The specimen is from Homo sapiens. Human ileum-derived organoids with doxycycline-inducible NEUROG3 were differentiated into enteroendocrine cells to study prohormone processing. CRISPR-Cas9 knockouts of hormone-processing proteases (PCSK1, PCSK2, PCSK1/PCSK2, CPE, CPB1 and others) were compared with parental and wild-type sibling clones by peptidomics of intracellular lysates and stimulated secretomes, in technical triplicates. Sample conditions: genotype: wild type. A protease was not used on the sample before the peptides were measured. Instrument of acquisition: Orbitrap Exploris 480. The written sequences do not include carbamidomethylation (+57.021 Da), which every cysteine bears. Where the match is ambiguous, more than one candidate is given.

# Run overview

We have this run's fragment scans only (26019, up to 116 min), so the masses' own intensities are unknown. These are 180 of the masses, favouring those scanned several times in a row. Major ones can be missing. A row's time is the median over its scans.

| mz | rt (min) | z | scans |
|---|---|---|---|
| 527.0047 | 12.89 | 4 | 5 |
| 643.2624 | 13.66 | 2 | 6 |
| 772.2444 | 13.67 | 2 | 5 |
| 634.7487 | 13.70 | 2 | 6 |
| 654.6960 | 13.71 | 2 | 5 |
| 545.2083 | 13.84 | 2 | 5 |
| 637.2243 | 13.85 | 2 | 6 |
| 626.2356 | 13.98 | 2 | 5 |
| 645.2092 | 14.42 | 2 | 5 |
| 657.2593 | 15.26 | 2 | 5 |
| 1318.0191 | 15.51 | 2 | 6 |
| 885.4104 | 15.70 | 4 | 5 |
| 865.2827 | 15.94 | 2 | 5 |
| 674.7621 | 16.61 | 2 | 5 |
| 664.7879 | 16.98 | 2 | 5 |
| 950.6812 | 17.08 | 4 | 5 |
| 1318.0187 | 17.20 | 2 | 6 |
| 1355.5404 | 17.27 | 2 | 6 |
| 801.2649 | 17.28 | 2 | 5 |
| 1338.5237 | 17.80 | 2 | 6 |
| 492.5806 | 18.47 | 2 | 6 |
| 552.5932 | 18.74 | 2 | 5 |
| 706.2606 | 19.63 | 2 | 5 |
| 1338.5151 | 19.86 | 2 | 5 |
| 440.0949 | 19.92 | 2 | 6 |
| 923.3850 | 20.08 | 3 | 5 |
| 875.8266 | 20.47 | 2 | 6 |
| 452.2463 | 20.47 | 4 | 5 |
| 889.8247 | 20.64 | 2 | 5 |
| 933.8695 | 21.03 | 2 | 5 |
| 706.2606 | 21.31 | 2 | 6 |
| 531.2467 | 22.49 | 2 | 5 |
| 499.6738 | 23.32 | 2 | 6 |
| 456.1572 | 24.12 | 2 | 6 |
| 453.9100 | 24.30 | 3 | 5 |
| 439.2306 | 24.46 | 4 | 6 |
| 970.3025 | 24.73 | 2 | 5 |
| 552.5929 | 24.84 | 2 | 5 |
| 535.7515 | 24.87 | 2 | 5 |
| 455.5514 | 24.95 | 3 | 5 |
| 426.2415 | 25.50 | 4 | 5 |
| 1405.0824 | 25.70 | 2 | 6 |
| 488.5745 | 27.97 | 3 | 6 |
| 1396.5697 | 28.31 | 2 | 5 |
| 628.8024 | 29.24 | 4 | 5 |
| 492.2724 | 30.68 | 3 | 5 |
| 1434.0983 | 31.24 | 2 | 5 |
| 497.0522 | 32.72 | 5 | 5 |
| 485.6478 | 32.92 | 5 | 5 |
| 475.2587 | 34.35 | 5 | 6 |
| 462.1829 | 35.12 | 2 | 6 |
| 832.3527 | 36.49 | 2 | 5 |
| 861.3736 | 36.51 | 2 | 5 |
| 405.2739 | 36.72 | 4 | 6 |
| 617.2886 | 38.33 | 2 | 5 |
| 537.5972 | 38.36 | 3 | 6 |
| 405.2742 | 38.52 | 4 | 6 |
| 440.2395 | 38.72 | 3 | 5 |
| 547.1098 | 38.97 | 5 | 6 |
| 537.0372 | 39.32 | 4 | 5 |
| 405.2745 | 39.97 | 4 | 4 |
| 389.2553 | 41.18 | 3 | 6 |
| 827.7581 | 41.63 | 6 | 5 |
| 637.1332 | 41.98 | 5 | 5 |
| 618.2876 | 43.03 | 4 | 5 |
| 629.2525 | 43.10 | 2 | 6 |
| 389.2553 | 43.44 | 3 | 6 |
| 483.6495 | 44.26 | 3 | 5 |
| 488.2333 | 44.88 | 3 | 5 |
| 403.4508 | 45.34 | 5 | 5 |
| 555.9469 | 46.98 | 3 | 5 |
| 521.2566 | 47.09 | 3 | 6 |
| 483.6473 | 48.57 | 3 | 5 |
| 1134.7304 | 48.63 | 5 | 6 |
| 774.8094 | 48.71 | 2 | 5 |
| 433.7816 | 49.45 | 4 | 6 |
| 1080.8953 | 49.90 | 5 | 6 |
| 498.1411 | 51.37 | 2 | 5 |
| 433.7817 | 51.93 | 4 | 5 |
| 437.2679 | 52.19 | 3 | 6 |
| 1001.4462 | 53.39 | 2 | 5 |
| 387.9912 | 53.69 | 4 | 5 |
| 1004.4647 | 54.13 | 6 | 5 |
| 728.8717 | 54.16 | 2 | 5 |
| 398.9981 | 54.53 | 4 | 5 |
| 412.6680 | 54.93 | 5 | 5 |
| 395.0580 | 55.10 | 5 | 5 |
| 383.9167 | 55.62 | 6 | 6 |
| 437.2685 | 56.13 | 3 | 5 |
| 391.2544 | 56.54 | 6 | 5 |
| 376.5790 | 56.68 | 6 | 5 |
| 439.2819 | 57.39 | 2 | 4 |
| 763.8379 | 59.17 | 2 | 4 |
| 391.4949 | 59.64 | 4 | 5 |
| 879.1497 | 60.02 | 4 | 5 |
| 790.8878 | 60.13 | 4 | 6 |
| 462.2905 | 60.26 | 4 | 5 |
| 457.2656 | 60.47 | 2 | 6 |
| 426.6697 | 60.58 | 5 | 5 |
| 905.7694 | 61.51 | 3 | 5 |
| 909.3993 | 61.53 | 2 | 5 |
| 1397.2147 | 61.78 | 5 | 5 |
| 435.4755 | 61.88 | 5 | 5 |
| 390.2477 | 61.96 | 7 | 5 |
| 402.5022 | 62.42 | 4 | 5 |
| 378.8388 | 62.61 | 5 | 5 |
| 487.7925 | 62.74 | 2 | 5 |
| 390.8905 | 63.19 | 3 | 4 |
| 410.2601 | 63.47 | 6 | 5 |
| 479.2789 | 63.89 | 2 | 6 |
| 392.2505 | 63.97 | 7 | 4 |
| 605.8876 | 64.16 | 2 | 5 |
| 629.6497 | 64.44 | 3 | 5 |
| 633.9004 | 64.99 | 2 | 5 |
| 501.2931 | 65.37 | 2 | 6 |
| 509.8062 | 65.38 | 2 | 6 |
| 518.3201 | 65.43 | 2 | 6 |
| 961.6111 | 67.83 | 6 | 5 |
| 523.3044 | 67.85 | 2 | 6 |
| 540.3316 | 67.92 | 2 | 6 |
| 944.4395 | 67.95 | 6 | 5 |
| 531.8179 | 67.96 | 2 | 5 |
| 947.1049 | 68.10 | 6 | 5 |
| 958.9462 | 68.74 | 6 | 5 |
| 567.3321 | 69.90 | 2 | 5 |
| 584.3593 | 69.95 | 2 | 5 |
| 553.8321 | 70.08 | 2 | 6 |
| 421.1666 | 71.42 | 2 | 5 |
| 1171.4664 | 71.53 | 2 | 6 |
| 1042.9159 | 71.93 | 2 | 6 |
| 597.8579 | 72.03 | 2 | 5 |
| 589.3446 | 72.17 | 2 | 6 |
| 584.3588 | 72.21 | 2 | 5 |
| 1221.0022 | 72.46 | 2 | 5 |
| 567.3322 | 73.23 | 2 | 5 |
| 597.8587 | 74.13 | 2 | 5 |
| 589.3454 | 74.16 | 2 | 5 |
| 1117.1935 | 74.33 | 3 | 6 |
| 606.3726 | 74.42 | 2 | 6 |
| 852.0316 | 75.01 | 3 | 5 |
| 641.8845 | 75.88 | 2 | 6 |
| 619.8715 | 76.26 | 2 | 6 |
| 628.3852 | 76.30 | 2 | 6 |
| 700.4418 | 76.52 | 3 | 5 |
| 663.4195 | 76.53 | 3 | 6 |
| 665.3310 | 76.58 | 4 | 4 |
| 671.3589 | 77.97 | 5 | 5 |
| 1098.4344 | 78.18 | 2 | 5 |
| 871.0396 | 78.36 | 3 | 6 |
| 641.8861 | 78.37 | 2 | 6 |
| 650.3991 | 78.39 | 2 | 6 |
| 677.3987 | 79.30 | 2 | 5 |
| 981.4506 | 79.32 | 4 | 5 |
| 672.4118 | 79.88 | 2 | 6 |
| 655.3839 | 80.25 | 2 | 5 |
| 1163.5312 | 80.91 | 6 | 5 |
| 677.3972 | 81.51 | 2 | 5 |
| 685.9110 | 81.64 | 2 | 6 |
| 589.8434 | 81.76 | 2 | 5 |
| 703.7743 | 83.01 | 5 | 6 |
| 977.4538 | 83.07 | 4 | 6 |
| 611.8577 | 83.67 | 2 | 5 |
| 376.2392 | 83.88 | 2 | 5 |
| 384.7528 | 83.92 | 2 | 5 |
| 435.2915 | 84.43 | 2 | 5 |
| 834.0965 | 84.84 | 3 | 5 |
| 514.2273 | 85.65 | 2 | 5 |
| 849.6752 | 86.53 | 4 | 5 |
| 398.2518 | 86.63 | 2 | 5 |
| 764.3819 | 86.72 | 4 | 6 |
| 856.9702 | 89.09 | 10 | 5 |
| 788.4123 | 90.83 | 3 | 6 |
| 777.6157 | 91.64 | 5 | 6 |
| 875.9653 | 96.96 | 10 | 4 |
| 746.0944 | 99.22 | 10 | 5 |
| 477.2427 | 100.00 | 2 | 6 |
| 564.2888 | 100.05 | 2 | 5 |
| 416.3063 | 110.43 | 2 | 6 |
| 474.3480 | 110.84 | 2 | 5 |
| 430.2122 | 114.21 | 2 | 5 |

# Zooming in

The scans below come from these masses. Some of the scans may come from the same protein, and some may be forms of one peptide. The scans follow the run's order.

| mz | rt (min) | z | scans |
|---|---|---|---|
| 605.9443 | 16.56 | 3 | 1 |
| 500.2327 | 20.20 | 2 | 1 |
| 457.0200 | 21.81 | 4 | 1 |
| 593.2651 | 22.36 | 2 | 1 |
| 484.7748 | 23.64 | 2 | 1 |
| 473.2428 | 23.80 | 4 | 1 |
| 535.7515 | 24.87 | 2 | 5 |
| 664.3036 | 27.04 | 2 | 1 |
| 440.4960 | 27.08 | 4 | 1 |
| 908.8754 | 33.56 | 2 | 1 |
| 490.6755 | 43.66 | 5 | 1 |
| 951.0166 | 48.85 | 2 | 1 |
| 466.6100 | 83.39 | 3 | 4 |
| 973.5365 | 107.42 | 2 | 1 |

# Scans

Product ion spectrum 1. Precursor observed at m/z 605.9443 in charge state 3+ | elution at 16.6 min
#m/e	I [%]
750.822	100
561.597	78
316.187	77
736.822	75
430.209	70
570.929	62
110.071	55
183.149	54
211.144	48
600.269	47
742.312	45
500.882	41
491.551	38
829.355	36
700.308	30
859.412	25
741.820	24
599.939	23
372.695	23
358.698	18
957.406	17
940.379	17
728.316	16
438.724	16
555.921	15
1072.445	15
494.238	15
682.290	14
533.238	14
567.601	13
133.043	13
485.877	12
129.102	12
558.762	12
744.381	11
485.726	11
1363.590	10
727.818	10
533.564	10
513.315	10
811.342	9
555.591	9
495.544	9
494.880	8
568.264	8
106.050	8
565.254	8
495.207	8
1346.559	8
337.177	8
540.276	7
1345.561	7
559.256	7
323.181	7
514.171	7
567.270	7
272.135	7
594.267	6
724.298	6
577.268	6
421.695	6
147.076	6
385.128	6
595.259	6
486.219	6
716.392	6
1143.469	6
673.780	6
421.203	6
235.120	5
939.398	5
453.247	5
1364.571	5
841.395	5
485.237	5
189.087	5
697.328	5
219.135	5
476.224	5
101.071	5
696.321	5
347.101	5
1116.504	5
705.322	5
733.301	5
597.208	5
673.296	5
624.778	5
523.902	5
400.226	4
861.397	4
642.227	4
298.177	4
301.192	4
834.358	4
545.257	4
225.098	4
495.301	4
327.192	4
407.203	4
Peptide call: DRKLCADQECSHPIS - 0.99
Source protein: Melanoma-derived growth regulatory protein (MIA, Q16674)
What each peak is:
y1: 106.05
y2: 219.14
y3: 316.19
y4: 453.25
y5: 540.28
y6: 700.31
y7: 829.36
y8: 957.41
y9: 1072.45
y10: 1143.47
y14+++: 567.60
b2: 272.14
b3: 400.23
b4: 513.32
b5++: 337.18
b6: 744.38
b6++: 372.70
b7: 859.41
b7++: 430.21
b8++: 494.24
b9: 1116.50
b9++: 558.76
b11: 1363.59
b11++: 682.29
b12++: 750.82
y3-H2O: 298.18
y7-H2O: 811.34
y8-H2O: 939.40
y8-NH3: 940.38
b4-H2O: 495.30
b7-H2O: 841.40
b7-H2O++: 421.20
b7-NH3++: 421.70
b8-H2O++: 485.24
b8-NH3++: 485.73
b11-H2O: 1345.56
b11-NH3: 1346.56
b11-NH3++: 673.78
b12-H2O++: 741.82
b12-NH3++: 742.31
a6: 716.39
precursor-H2O+++: 599.94
precursor-NH3+++: 600.27
PI-CO internal: 183.15
PI internal: 211.14
SH internal: 225.10
HP internal: 235.12
CAD internal: 347.10
CSH internal: 385.13
ECSH internal: 514.17
Q immonium: 101.07
H immonium: 110.07
C(cam) immonium: 133.04

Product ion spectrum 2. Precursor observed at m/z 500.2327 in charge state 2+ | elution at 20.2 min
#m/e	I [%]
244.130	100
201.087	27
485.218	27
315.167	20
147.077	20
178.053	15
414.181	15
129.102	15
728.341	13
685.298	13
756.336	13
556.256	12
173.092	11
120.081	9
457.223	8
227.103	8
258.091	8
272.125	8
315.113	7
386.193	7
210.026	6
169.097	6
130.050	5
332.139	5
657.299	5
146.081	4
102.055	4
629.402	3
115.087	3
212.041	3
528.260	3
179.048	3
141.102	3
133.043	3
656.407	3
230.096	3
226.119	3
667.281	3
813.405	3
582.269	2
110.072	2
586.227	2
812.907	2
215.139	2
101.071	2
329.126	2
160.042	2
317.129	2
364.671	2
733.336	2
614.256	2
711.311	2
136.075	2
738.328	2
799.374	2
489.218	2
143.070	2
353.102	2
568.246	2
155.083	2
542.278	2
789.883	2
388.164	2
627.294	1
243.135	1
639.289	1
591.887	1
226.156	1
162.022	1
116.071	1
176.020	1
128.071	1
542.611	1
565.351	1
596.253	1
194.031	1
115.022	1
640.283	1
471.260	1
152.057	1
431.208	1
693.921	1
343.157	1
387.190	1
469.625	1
Peptide call: AEAPCGVAPQ - 0.99
Source protein: Prostasin (PRSS8, Q16651)
What each peak is:
y1: 147.08
y2: 244.13
y3: 315.17
y5: 471.26
y7: 728.34
y8: 799.37
b2: 201.09
b3: 272.13
b6: 586.23
b7: 685.30
b8: 756.34
y1-NH3: 130.05
y2-H2O: 226.12
y2-NH3: 227.10
y6-NH3: 614.26
y7-NH3: 711.31
b8-H2O: 738.33
a2: 173.09
a7: 657.30
AP-CO internal: 141.10
AP internal: 169.10
PC-CO internal: 230.10
PC internal: 258.09
PCG internal: 315.11
CGV internal: 317.13
APC internal: 329.13
CGVA internal: 388.16
PCGV internal: 414.18
PCGVA internal: 485.22
PCGVAP internal: 582.27
Q immonium: 101.07
E immonium: 102.06
C(cam) immonium: 133.04

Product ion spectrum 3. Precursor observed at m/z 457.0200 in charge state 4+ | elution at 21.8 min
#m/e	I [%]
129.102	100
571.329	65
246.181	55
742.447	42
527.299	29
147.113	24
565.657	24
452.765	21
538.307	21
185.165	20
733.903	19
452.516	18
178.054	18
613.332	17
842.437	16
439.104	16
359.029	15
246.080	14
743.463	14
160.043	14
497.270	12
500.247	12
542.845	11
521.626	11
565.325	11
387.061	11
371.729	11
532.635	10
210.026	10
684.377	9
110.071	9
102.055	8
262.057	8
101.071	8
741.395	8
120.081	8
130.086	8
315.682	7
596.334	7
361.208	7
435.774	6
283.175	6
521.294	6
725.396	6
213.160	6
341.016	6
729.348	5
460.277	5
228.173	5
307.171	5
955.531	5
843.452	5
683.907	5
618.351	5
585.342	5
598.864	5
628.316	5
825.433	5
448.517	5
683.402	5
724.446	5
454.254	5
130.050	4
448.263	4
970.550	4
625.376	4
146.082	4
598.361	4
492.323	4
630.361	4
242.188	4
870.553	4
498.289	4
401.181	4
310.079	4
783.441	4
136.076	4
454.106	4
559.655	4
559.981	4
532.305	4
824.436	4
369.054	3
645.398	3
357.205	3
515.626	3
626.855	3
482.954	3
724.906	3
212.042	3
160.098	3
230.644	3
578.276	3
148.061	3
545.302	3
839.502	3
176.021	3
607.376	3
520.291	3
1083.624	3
Peptide call: IVREDQTLKPGKVDVK - 0.99
Source protein: Melanoma-derived growth regulatory protein (MIA, Q16674)
What each peak is:
y1: 147.11
y2: 246.18
y3: 361.21
y4: 460.28
y4++: 230.64
y6: 645.40
y7: 742.45
y7++: 371.73
y8: 870.55
y8++: 435.77
y9++: 492.32
y10++: 542.85
y14+++: 538.31
y15+++: 571.33
b2: 213.16
b5: 613.33
b5++: 307.17
b6: 741.40
b7: 842.44
b8: 955.53
b9: 1083.62
b12++: 683.40
b14+++: 527.30
y1-H2O: 129.10
y1-NH3: 130.09
y2-H2O: 228.17
y7-H2O: 724.45
y11-NH3++: 598.36
b7-H2O: 824.44
a2: 185.17
a5: 585.34
precursor-H2O++++: 452.52
precursor-NH3++++: 452.77
LK internal: 242.19
KPG internal: 283.18
RED internal: 401.18
PGKVD internal: 497.27
VRED internal: 500.25
Q immonium: 101.07
E immonium: 102.06
y11-NH3++ iso1: 598.86
b12++ iso1: 683.91

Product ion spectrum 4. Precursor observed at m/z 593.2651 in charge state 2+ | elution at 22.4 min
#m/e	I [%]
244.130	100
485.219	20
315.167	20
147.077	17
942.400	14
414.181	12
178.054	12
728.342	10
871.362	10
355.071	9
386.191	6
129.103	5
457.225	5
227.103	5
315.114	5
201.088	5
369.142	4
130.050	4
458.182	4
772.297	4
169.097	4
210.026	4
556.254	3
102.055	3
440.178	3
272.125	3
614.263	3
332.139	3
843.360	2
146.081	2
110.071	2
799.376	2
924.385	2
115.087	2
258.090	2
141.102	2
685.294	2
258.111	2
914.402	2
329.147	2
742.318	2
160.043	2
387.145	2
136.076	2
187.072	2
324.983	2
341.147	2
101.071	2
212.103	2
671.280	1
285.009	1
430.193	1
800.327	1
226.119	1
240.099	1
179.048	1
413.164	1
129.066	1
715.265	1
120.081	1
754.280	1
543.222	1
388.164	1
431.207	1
Compared with scan 2, the neutral mass is about 186.06 Da heavier. The peaks in common include scan 2's y1, y2, y3, y7 and y8. Shifted by that mass: scan 2's b6 to 772.30 (b8 here), b7 to 871.36 (b9 here), b8 to 942.40 (b10 here).
Peptide call: EGAEAPCGVAPQ - 0.99
Source protein: Prostasin (PRSS8, Q16651)
What each peak is:
y1: 147.08
y2: 244.13
y3: 315.17
y7: 728.34
y8: 799.38
b2: 187.07
b3: 258.11
b7: 715.27
b8: 772.30
b9: 871.36
b10: 942.40
y1-H2O: 129.07
y1-NH3: 130.05
y2-H2O: 226.12
y2-NH3: 227.10
y6-NH3: 614.26
b3-H2O: 240.10
b4-H2O: 369.14
b5-H2O: 440.18
b8-H2O: 754.28
b10-H2O: 924.39
a1: 102.06
a10: 914.40
AP-CO internal: 141.10
AP internal: 169.10
AE internal: 201.09
PC internal: 258.09
AEA internal: 272.13
PCG internal: 315.11
GAEA internal: 329.15
CGVA internal: 388.16
PCGV internal: 414.18
PCGVA internal: 485.22
Q immonium: 101.07

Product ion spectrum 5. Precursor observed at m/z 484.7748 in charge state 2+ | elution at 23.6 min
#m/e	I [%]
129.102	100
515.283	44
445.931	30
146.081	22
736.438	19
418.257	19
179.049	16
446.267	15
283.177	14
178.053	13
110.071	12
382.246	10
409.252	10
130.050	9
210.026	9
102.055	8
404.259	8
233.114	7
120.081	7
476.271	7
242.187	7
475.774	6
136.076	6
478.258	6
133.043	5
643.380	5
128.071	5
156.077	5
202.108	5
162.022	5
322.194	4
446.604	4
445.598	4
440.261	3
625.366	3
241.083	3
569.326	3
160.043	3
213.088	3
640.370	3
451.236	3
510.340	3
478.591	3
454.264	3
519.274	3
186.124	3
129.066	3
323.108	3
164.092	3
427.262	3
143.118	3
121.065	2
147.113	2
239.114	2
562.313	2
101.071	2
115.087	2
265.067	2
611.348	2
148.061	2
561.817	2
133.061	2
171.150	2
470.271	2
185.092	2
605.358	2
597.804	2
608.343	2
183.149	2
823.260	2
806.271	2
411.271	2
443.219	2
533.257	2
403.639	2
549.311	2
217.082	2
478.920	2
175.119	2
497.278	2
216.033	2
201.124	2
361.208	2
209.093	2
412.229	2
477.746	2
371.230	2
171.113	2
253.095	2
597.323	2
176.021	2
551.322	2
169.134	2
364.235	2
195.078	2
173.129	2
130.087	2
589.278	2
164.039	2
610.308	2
Peptide call: [Gln->pyro-Glu]-QTLKPGKVD - 0.99
Source protein: Melanoma-derived growth regulatory protein (MIA, Q16674)
What each peak is:
y2: 233.11
y3: 361.21
y5: 515.28
y6: 643.38
y6++: 322.19
b2: 213.09
b4: 454.26
b5: 551.32
b6: 608.34
b7: 736.44
b8++: 418.26
y5-H2O: 497.28
y6-H2O: 625.37
b2-H2O: 195.08
b8-H2O++: 409.25
a2: 185.09
precursor-H2O++: 475.77
KPG internal: 283.18
PGKV internal: 382.25
KPGK internal: 411.27
Q immonium: 101.07

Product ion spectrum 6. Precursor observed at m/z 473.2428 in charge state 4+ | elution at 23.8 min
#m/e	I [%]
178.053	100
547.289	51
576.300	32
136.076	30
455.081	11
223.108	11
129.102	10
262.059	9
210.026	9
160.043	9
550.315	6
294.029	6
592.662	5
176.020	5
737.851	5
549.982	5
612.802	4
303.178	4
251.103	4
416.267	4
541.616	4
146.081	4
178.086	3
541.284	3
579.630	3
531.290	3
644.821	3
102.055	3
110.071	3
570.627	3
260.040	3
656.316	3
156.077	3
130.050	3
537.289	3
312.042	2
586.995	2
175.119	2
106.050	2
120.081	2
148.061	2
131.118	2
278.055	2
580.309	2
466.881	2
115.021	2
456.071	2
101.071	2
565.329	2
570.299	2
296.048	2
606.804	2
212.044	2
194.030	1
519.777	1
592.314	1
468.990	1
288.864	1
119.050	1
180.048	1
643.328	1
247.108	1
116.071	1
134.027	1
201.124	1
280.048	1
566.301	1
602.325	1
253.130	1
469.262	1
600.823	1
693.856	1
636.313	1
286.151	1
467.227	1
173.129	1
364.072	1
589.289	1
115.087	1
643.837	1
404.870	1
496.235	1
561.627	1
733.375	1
Peptide call: YSPRTPDRVSEADIQR - 0.99
Source protein: Neuroendocrine protein 7B2 (SCG5, P05408)
What each peak is:
y1: 175.12
y2: 303.18
y3: 416.27
y4: 531.29
y5: 602.33
y9++: 537.29
y11++: 643.33
y12++: 693.86
y14+++: 547.29
y15+++: 576.30
b2: 251.10
b11++: 644.82
b13++: 737.85
y2-NH3: 286.15
b11-NH3++: 636.31
a2: 223.11
precursor-NH3++++: 468.99
Q immonium: 101.07
E immonium: 102.06
Y immonium: 136.08

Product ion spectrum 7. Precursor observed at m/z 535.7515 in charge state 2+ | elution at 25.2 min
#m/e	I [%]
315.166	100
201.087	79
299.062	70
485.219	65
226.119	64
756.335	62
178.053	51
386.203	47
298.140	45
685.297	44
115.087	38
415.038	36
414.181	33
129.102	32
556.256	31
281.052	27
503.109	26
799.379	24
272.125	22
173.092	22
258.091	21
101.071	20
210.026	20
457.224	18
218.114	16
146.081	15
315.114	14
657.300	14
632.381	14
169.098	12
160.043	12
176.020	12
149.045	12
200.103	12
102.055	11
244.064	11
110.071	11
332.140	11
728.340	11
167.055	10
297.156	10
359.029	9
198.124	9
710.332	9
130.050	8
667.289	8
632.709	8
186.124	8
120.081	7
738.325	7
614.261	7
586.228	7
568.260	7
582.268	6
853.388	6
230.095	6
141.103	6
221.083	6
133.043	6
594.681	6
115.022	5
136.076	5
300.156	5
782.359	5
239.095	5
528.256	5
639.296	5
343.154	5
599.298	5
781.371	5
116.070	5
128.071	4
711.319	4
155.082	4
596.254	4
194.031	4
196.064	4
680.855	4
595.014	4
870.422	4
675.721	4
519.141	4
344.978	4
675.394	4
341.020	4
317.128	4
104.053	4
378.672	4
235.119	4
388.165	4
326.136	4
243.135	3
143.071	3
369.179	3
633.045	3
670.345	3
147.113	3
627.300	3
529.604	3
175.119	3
Compared with scan 2, this peptide measures about 71.04 Da heavier. Shared peaks include scan 2's b2, b3, b6, b7 and b8. Moved by the same mass: scan 2's y1 to 218.11 (y2 here), y2 to 315.17 (y3 here), y3 to 386.20 (y4 here), y7 to 799.38 (y8 here), y8 to 870.42 (y9 here).
Peptide call: AEAPCGVAPQA - 0.99
Source protein: Prostasin (PRSS8, Q16651)
What each peak is:
y2: 218.11
y3: 315.17
y4: 386.20
y8: 799.38
y9: 870.42
b2: 201.09
b3: 272.13
b4: 369.18
b6: 586.23
b7: 685.30
b8: 756.34
b9: 853.39
y2-H2O: 200.10
y3-H2O: 297.16
y3-NH3: 298.14
b7-H2O: 667.29
b8-H2O: 738.33
a2: 173.09
a7: 657.30
a8: 728.34
PCG internal: 315.11
CGV internal: 317.13
CGVA internal: 388.17
PCGV internal: 414.18
PCGVA internal: 485.22
PCGVAP internal: 582.27
Q immonium: 101.07
E immonium: 102.06
C(cam) immonium: 133.04

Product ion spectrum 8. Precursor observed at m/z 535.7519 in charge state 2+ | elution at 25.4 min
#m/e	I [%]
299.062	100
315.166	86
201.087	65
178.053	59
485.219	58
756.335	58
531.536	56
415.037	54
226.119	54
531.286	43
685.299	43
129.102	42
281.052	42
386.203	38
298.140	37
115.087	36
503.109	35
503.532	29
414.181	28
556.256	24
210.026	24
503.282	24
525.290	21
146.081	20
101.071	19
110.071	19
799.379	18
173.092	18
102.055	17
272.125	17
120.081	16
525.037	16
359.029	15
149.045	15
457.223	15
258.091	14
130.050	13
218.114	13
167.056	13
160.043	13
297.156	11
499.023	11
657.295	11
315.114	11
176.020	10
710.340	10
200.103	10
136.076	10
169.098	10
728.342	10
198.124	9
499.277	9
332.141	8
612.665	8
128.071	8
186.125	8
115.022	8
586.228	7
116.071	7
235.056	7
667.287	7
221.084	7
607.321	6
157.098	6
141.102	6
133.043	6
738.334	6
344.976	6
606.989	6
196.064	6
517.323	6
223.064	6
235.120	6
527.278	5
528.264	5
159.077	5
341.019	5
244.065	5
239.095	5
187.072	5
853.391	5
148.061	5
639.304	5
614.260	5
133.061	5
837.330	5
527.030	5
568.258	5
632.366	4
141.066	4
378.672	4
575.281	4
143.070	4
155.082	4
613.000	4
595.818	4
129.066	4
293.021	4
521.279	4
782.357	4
The same precursor as scan 7 and at about the same time. The peaks in common include scan 7's b6, b7, b8, b9, y2, y3, y4 and y8.
Peptide call: AEAPCGVAPQA - 0.99
Source protein: Prostasin (PRSS8, Q16651)
What each peak is:
y2: 218.11
y3: 315.17
y4: 386.20
y8: 799.38
b2: 201.09
b3: 272.13
b6: 586.23
b7: 685.30
b8: 756.34
b9: 853.39
y2-H2O: 200.10
y3-H2O: 297.16
y3-NH3: 298.14
y8-NH3: 782.36
b7-H2O: 667.29
a2: 173.09
a8: 728.34
PCG internal: 315.11
PCGV internal: 414.18
PCGVA internal: 485.22
Q immonium: 101.07
E immonium: 102.06
C(cam) immonium: 133.04

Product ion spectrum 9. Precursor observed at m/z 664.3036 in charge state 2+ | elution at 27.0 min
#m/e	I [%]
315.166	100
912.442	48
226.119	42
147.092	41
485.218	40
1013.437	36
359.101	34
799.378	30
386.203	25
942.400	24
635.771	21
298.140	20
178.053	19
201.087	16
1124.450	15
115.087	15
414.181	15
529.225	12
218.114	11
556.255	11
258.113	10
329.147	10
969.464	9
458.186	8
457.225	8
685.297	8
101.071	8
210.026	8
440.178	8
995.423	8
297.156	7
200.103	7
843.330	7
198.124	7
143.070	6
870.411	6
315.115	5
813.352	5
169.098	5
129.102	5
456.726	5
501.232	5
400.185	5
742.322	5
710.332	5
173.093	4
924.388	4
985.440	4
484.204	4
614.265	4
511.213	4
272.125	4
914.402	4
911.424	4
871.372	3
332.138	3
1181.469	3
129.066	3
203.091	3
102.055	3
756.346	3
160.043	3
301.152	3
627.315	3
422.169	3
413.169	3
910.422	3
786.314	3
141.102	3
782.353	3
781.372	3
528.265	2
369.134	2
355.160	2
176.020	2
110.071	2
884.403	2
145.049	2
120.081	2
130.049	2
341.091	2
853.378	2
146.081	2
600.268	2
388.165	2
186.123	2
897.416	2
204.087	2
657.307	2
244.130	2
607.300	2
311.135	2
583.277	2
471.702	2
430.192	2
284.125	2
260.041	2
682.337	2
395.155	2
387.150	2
Against scan 4, this peptide measures about 142.08 Da heavier. Shifted by that mass: that scan's b2 to 329.15 (b4 here), b9 to 1013.44 (b11 here), y2 to 386.20 (y4 here), y7 to 870.41 (y9 here).
Peptide call: AEGAEAPCGVAPQA - 0.99
Source protein: Prostasin (PRSS8, Q16651)
What each peak is:
y2: 218.11
y3: 315.17
y4: 386.20
y8: 799.38
y9: 870.41
b2: 201.09
b4: 329.15
b5: 458.19
b6: 529.23
b8: 786.31
b9: 843.33
b10: 942.40
b11: 1013.44
y2-H2O: 200.10
y3-H2O: 297.16
y3-NH3: 298.14
y7-NH3: 685.30
y8-NH3: 782.35
b4-H2O: 311.14
b5-H2O: 440.18
b6-H2O: 511.21
b10-H2O: 924.39
b11-H2O: 995.42
a2: 173.09
a4: 301.15
a5: 430.19
a6: 501.23
a10: 914.40
a11: 985.44
GA internal: 129.07
AP-CO internal: 141.10
AP internal: 169.10
PQ-CO internal: 198.12
PQ internal: 226.12
AEA internal: 272.13
PCG internal: 315.12
EGAE internal: 387.15
CGVA internal: 388.17
PCGV internal: 414.18
PCGVA internal: 485.22
Q immonium: 101.07
E immonium: 102.06

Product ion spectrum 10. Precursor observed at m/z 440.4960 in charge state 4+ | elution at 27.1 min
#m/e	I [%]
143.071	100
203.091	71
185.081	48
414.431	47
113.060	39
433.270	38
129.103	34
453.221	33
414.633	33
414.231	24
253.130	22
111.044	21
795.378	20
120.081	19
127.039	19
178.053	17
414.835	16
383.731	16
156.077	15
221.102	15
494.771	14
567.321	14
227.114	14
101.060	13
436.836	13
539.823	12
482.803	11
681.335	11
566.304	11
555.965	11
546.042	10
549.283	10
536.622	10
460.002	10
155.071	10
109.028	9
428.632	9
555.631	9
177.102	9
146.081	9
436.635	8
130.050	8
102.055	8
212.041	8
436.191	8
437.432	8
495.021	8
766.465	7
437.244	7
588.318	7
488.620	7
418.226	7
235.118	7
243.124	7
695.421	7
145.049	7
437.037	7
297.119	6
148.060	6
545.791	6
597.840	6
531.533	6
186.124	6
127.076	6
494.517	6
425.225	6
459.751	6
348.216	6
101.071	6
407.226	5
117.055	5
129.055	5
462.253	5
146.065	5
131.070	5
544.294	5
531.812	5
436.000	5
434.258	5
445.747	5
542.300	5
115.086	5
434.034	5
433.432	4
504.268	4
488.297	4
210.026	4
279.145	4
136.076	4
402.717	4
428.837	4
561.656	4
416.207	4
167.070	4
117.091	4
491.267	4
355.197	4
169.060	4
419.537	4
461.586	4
Peptide call: [Gln->pyro-Glu]-QGQRLDNVVAKKSVPH - 0.99
Source protein: Neuroendocrine protein 7B2 (SCG5, P05408)
What each peak is:
y1: 156.08
y2: 253.13
y5: 567.32
y6: 695.42
y6++: 348.22
y7: 766.47
y7++: 383.73
y8++: 433.27
y9++: 482.80
y10++: 539.82
y13+++: 488.30
b2: 169.06
b3: 297.12
b4: 453.22
b4++: 227.11
b5: 566.30
b6: 681.34
b7: 795.38
y2-H2O: 235.12
b4-NH3: 436.19
b5-NH3: 549.28
b11-NH3++: 588.32
a4: 425.23
precursor-H2O++++: 436.00
Q immonium: 101.07

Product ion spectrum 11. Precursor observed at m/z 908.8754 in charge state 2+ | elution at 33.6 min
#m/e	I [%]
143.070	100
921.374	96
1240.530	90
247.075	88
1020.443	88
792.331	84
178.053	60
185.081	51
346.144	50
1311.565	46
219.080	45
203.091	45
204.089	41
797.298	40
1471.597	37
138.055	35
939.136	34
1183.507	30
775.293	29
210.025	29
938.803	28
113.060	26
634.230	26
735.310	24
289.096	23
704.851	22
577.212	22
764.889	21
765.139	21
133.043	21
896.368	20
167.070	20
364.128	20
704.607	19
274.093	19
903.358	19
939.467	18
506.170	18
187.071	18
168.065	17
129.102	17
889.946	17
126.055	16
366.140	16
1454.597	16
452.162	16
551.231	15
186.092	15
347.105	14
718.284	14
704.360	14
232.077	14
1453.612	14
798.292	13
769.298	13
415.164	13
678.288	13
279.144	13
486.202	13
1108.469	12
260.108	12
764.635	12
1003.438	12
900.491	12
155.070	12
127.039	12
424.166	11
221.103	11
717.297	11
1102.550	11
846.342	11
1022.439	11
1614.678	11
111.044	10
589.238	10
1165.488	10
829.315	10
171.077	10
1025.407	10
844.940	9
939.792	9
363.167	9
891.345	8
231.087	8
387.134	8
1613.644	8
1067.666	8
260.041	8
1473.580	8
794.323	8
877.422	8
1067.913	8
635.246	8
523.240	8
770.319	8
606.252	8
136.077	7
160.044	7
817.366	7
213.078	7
Peptide call: DMVCAGYVEGGKDACQG - 0.99
Source protein: Prostasin (PRSS8, Q16651)
What each peak is:
y3: 364.13
y6: 678.29
y7: 735.31
y8: 792.33
y9: 921.37
y10: 1020.44
y11: 1183.51
y12: 1240.53
y13: 1311.57
y14: 1471.60
b2: 247.08
b3: 346.14
b4: 506.17
b5: 577.21
b6: 634.23
b7: 797.30
b8: 896.37
b9: 1025.41
b14: 1453.61
b15: 1613.64
y2-NH3: 187.07
y3-NH3: 347.11
y7-H2O: 717.30
y7-NH3: 718.28
y9-H2O: 903.36
y11-H2O: 1165.49
a2: 219.08
a7: 769.30
CA internal: 232.08
VC internal: 260.11
CQ internal: 289.10
CAGY internal: 452.16
C(cam) immonium: 133.04
Y immonium: 136.08

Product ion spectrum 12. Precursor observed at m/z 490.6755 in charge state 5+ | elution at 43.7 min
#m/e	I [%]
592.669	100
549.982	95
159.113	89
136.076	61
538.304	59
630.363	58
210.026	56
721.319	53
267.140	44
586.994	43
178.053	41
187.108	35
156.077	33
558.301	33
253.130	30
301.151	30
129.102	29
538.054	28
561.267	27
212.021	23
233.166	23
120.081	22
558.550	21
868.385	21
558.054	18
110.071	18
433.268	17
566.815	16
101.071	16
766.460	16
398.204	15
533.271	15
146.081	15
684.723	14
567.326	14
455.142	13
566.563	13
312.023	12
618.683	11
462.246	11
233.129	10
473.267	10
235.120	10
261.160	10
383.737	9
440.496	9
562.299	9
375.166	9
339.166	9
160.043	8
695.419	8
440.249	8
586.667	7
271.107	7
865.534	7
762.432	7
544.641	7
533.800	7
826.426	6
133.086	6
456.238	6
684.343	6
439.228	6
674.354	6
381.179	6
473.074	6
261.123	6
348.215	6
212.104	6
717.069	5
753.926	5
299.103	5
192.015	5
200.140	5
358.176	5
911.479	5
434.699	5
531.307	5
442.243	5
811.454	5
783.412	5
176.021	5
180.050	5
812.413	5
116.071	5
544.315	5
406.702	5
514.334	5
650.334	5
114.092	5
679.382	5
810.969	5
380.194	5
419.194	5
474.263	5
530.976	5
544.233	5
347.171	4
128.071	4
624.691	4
Against scan 10, the neutral mass is about 690.39 Da heavier. Recurring here: that scan's y1, y2, y5, y6, y6++, y7, y7++ and y8++.
Peptide call: SVNPYLQGQRLDNVVAKKSVPH - 0.99
Source protein: Neuroendocrine protein 7B2 (SCG5, P05408)
What each peak is:
y1: 156.08
y2: 253.13
y4: 439.23
y5: 567.33
y6: 695.42
y6++: 348.22
y7: 766.46
y7++: 383.74
y8: 865.53
y8++: 433.27
y14+++: 530.98
y15+++: 549.98
y16+++: 592.67
y17+++: 630.36
y18+++: 684.72
y19+++: 717.07
y21^5: 473.27
b2: 187.11
b3: 301.15
b4: 398.20
b5: 561.27
b6: 674.35
y2-H2O: 235.12
y10-NH3++: 531.31
b4-H2O: 380.19
b4-NH3: 381.18
a2: 159.11
a5: 533.27
AK internal: 200.14
NP internal: 212.10
PY-CO internal: 233.13
PY internal: 261.12
NPY internal: 375.17
Q immonium: 101.07
H immonium: 110.07
Y immonium: 136.08

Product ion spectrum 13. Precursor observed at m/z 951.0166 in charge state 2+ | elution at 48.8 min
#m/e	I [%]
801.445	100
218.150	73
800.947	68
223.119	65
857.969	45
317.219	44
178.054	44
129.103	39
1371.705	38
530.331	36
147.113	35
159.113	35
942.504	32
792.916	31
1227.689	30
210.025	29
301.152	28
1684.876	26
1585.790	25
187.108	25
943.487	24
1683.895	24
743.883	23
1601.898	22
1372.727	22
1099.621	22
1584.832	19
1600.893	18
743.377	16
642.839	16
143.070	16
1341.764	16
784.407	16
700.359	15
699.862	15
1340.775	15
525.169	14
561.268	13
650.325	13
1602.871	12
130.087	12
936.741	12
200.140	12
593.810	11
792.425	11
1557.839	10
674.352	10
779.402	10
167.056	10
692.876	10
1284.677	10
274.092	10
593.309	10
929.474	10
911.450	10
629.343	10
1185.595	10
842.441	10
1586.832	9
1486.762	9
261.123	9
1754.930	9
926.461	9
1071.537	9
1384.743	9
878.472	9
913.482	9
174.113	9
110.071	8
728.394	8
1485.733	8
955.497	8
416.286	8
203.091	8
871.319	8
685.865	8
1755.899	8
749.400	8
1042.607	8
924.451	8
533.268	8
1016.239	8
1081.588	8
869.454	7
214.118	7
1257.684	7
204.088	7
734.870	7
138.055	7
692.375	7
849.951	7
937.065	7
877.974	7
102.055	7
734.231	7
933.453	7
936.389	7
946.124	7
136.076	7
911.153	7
Compared with scan 12, this peptide measures about 548.32 Da lighter. Shared peaks include that scan's b2, b3, b5 and b6. Moved by the same mass: that scan's y8 to 317.22 (y3 here).
Peptide call: SVNPYLQGQRLDNVVAK - 0.99
Source protein: Neuroendocrine protein 7B2 (SCG5, P05408)
What each peak is:
y1: 147.11
y2: 218.15
y3: 317.22
y4: 416.29
y5: 530.33
y9: 1042.61
y10: 1099.62
y11: 1227.69
y12: 1340.78
y14: 1600.89
y14++: 800.95
y15++: 857.97
b2: 187.11
b3: 301.15
b5: 561.27
b6: 674.35
b12: 1371.71
b13: 1485.73
b13++: 743.38
b14: 1584.83
b14++: 792.92
b15: 1683.90
b15++: 842.44
b16: 1754.93
b16++: 877.97
y1-H2O: 129.10
y1-NH3: 130.09
y2-H2O: 200.14
y14-NH3++: 792.43
b7-H2O: 784.41
b13-NH3++: 734.87
b16-NH3++: 869.45
a2: 159.11
precursor-NH3++: 942.50
VN internal: 214.12
PY internal: 261.12
Y immonium: 136.08
b13++ iso1: 743.88
y14++ iso1: 801.45
b16++ iso1: 878.47
y14 iso1: 1601.90

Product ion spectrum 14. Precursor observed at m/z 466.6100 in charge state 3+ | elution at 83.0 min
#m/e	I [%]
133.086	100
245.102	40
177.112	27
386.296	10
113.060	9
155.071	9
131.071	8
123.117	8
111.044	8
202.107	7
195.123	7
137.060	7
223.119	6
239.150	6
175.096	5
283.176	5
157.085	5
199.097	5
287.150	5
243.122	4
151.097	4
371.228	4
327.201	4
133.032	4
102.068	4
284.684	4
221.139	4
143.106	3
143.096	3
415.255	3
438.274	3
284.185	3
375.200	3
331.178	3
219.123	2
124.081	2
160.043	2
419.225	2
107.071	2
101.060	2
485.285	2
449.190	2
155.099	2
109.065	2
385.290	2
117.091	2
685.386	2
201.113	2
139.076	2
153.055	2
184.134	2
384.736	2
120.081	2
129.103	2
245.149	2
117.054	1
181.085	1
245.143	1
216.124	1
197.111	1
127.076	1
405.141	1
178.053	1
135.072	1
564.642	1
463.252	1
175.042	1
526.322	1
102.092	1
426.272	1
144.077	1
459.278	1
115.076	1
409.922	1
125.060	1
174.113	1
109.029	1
Peptide call: unidentified

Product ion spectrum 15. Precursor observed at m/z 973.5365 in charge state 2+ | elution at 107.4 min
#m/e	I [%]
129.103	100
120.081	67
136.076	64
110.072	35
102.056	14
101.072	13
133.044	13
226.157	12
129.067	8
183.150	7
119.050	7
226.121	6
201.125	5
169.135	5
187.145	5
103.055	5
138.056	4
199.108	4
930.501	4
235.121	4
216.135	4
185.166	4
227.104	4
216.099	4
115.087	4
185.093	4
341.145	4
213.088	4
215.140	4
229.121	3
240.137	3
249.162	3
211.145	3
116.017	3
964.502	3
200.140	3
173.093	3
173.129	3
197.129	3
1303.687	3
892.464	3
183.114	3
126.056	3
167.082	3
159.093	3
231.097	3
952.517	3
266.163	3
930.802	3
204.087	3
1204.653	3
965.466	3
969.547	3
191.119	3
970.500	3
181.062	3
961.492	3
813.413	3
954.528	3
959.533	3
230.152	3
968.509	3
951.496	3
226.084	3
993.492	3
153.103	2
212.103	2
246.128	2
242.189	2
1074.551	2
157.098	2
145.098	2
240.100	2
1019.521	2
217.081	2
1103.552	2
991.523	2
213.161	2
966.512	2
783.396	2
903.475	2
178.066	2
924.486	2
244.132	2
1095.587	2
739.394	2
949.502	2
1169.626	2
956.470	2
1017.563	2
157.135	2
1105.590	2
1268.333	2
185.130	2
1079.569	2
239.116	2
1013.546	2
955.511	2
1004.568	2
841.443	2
Peptide call: no peptide assigned

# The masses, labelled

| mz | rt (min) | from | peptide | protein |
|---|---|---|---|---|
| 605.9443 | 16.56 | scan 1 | DRKLCADQECSHPIS | MIA |
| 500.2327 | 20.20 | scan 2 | AEAPCGVAPQ | PRSS8 |
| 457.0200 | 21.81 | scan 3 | IVREDQTLKPGKVDVK | MIA |
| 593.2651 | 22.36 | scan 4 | EGAEAPCGVAPQ | PRSS8 |
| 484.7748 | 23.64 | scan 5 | [Gln->pyro-Glu]-QTLKPGKVD | MIA |
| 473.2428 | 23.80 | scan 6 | YSPRTPDRVSEADIQR | SCG5 |
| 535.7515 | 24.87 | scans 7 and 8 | AEAPCGVAPQA | PRSS8 |
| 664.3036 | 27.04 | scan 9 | AEGAEAPCGVAPQA | PRSS8 |
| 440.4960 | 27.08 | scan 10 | [Gln->pyro-Glu]-QGQRLDNVVAKKSVPH | SCG5 |
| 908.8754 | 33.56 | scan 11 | DMVCAGYVEGGKDACQG | PRSS8 |
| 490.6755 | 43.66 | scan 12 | SVNPYLQGQRLDNVVAKKSVPH | SCG5 |
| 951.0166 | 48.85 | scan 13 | SVNPYLQGQRLDNVVAK | SCG5 |
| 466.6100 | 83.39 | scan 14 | not assigned | - |
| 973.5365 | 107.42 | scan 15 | not assigned | - |

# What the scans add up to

- Scans 1, 3 and 5: 3 peptides of Melanoma-derived growth regulatory protein (MIA, Q16674). These scans cover residues 32-46 and 107-122 of its 131 residues.
- Scans 2, 4, 7, 8, 9 and 11: 5 peptides of Prostasin (PRSS8, Q16651). These scans cover residues 30-43 and 220-236 of its 343 residues.
- Scans 6, 10, 12 and 13: 4 peptides of Neuroendocrine protein 7B2 (SCG5, P05408). These scans cover residues 27-42 and 182-203 of its 212 residues.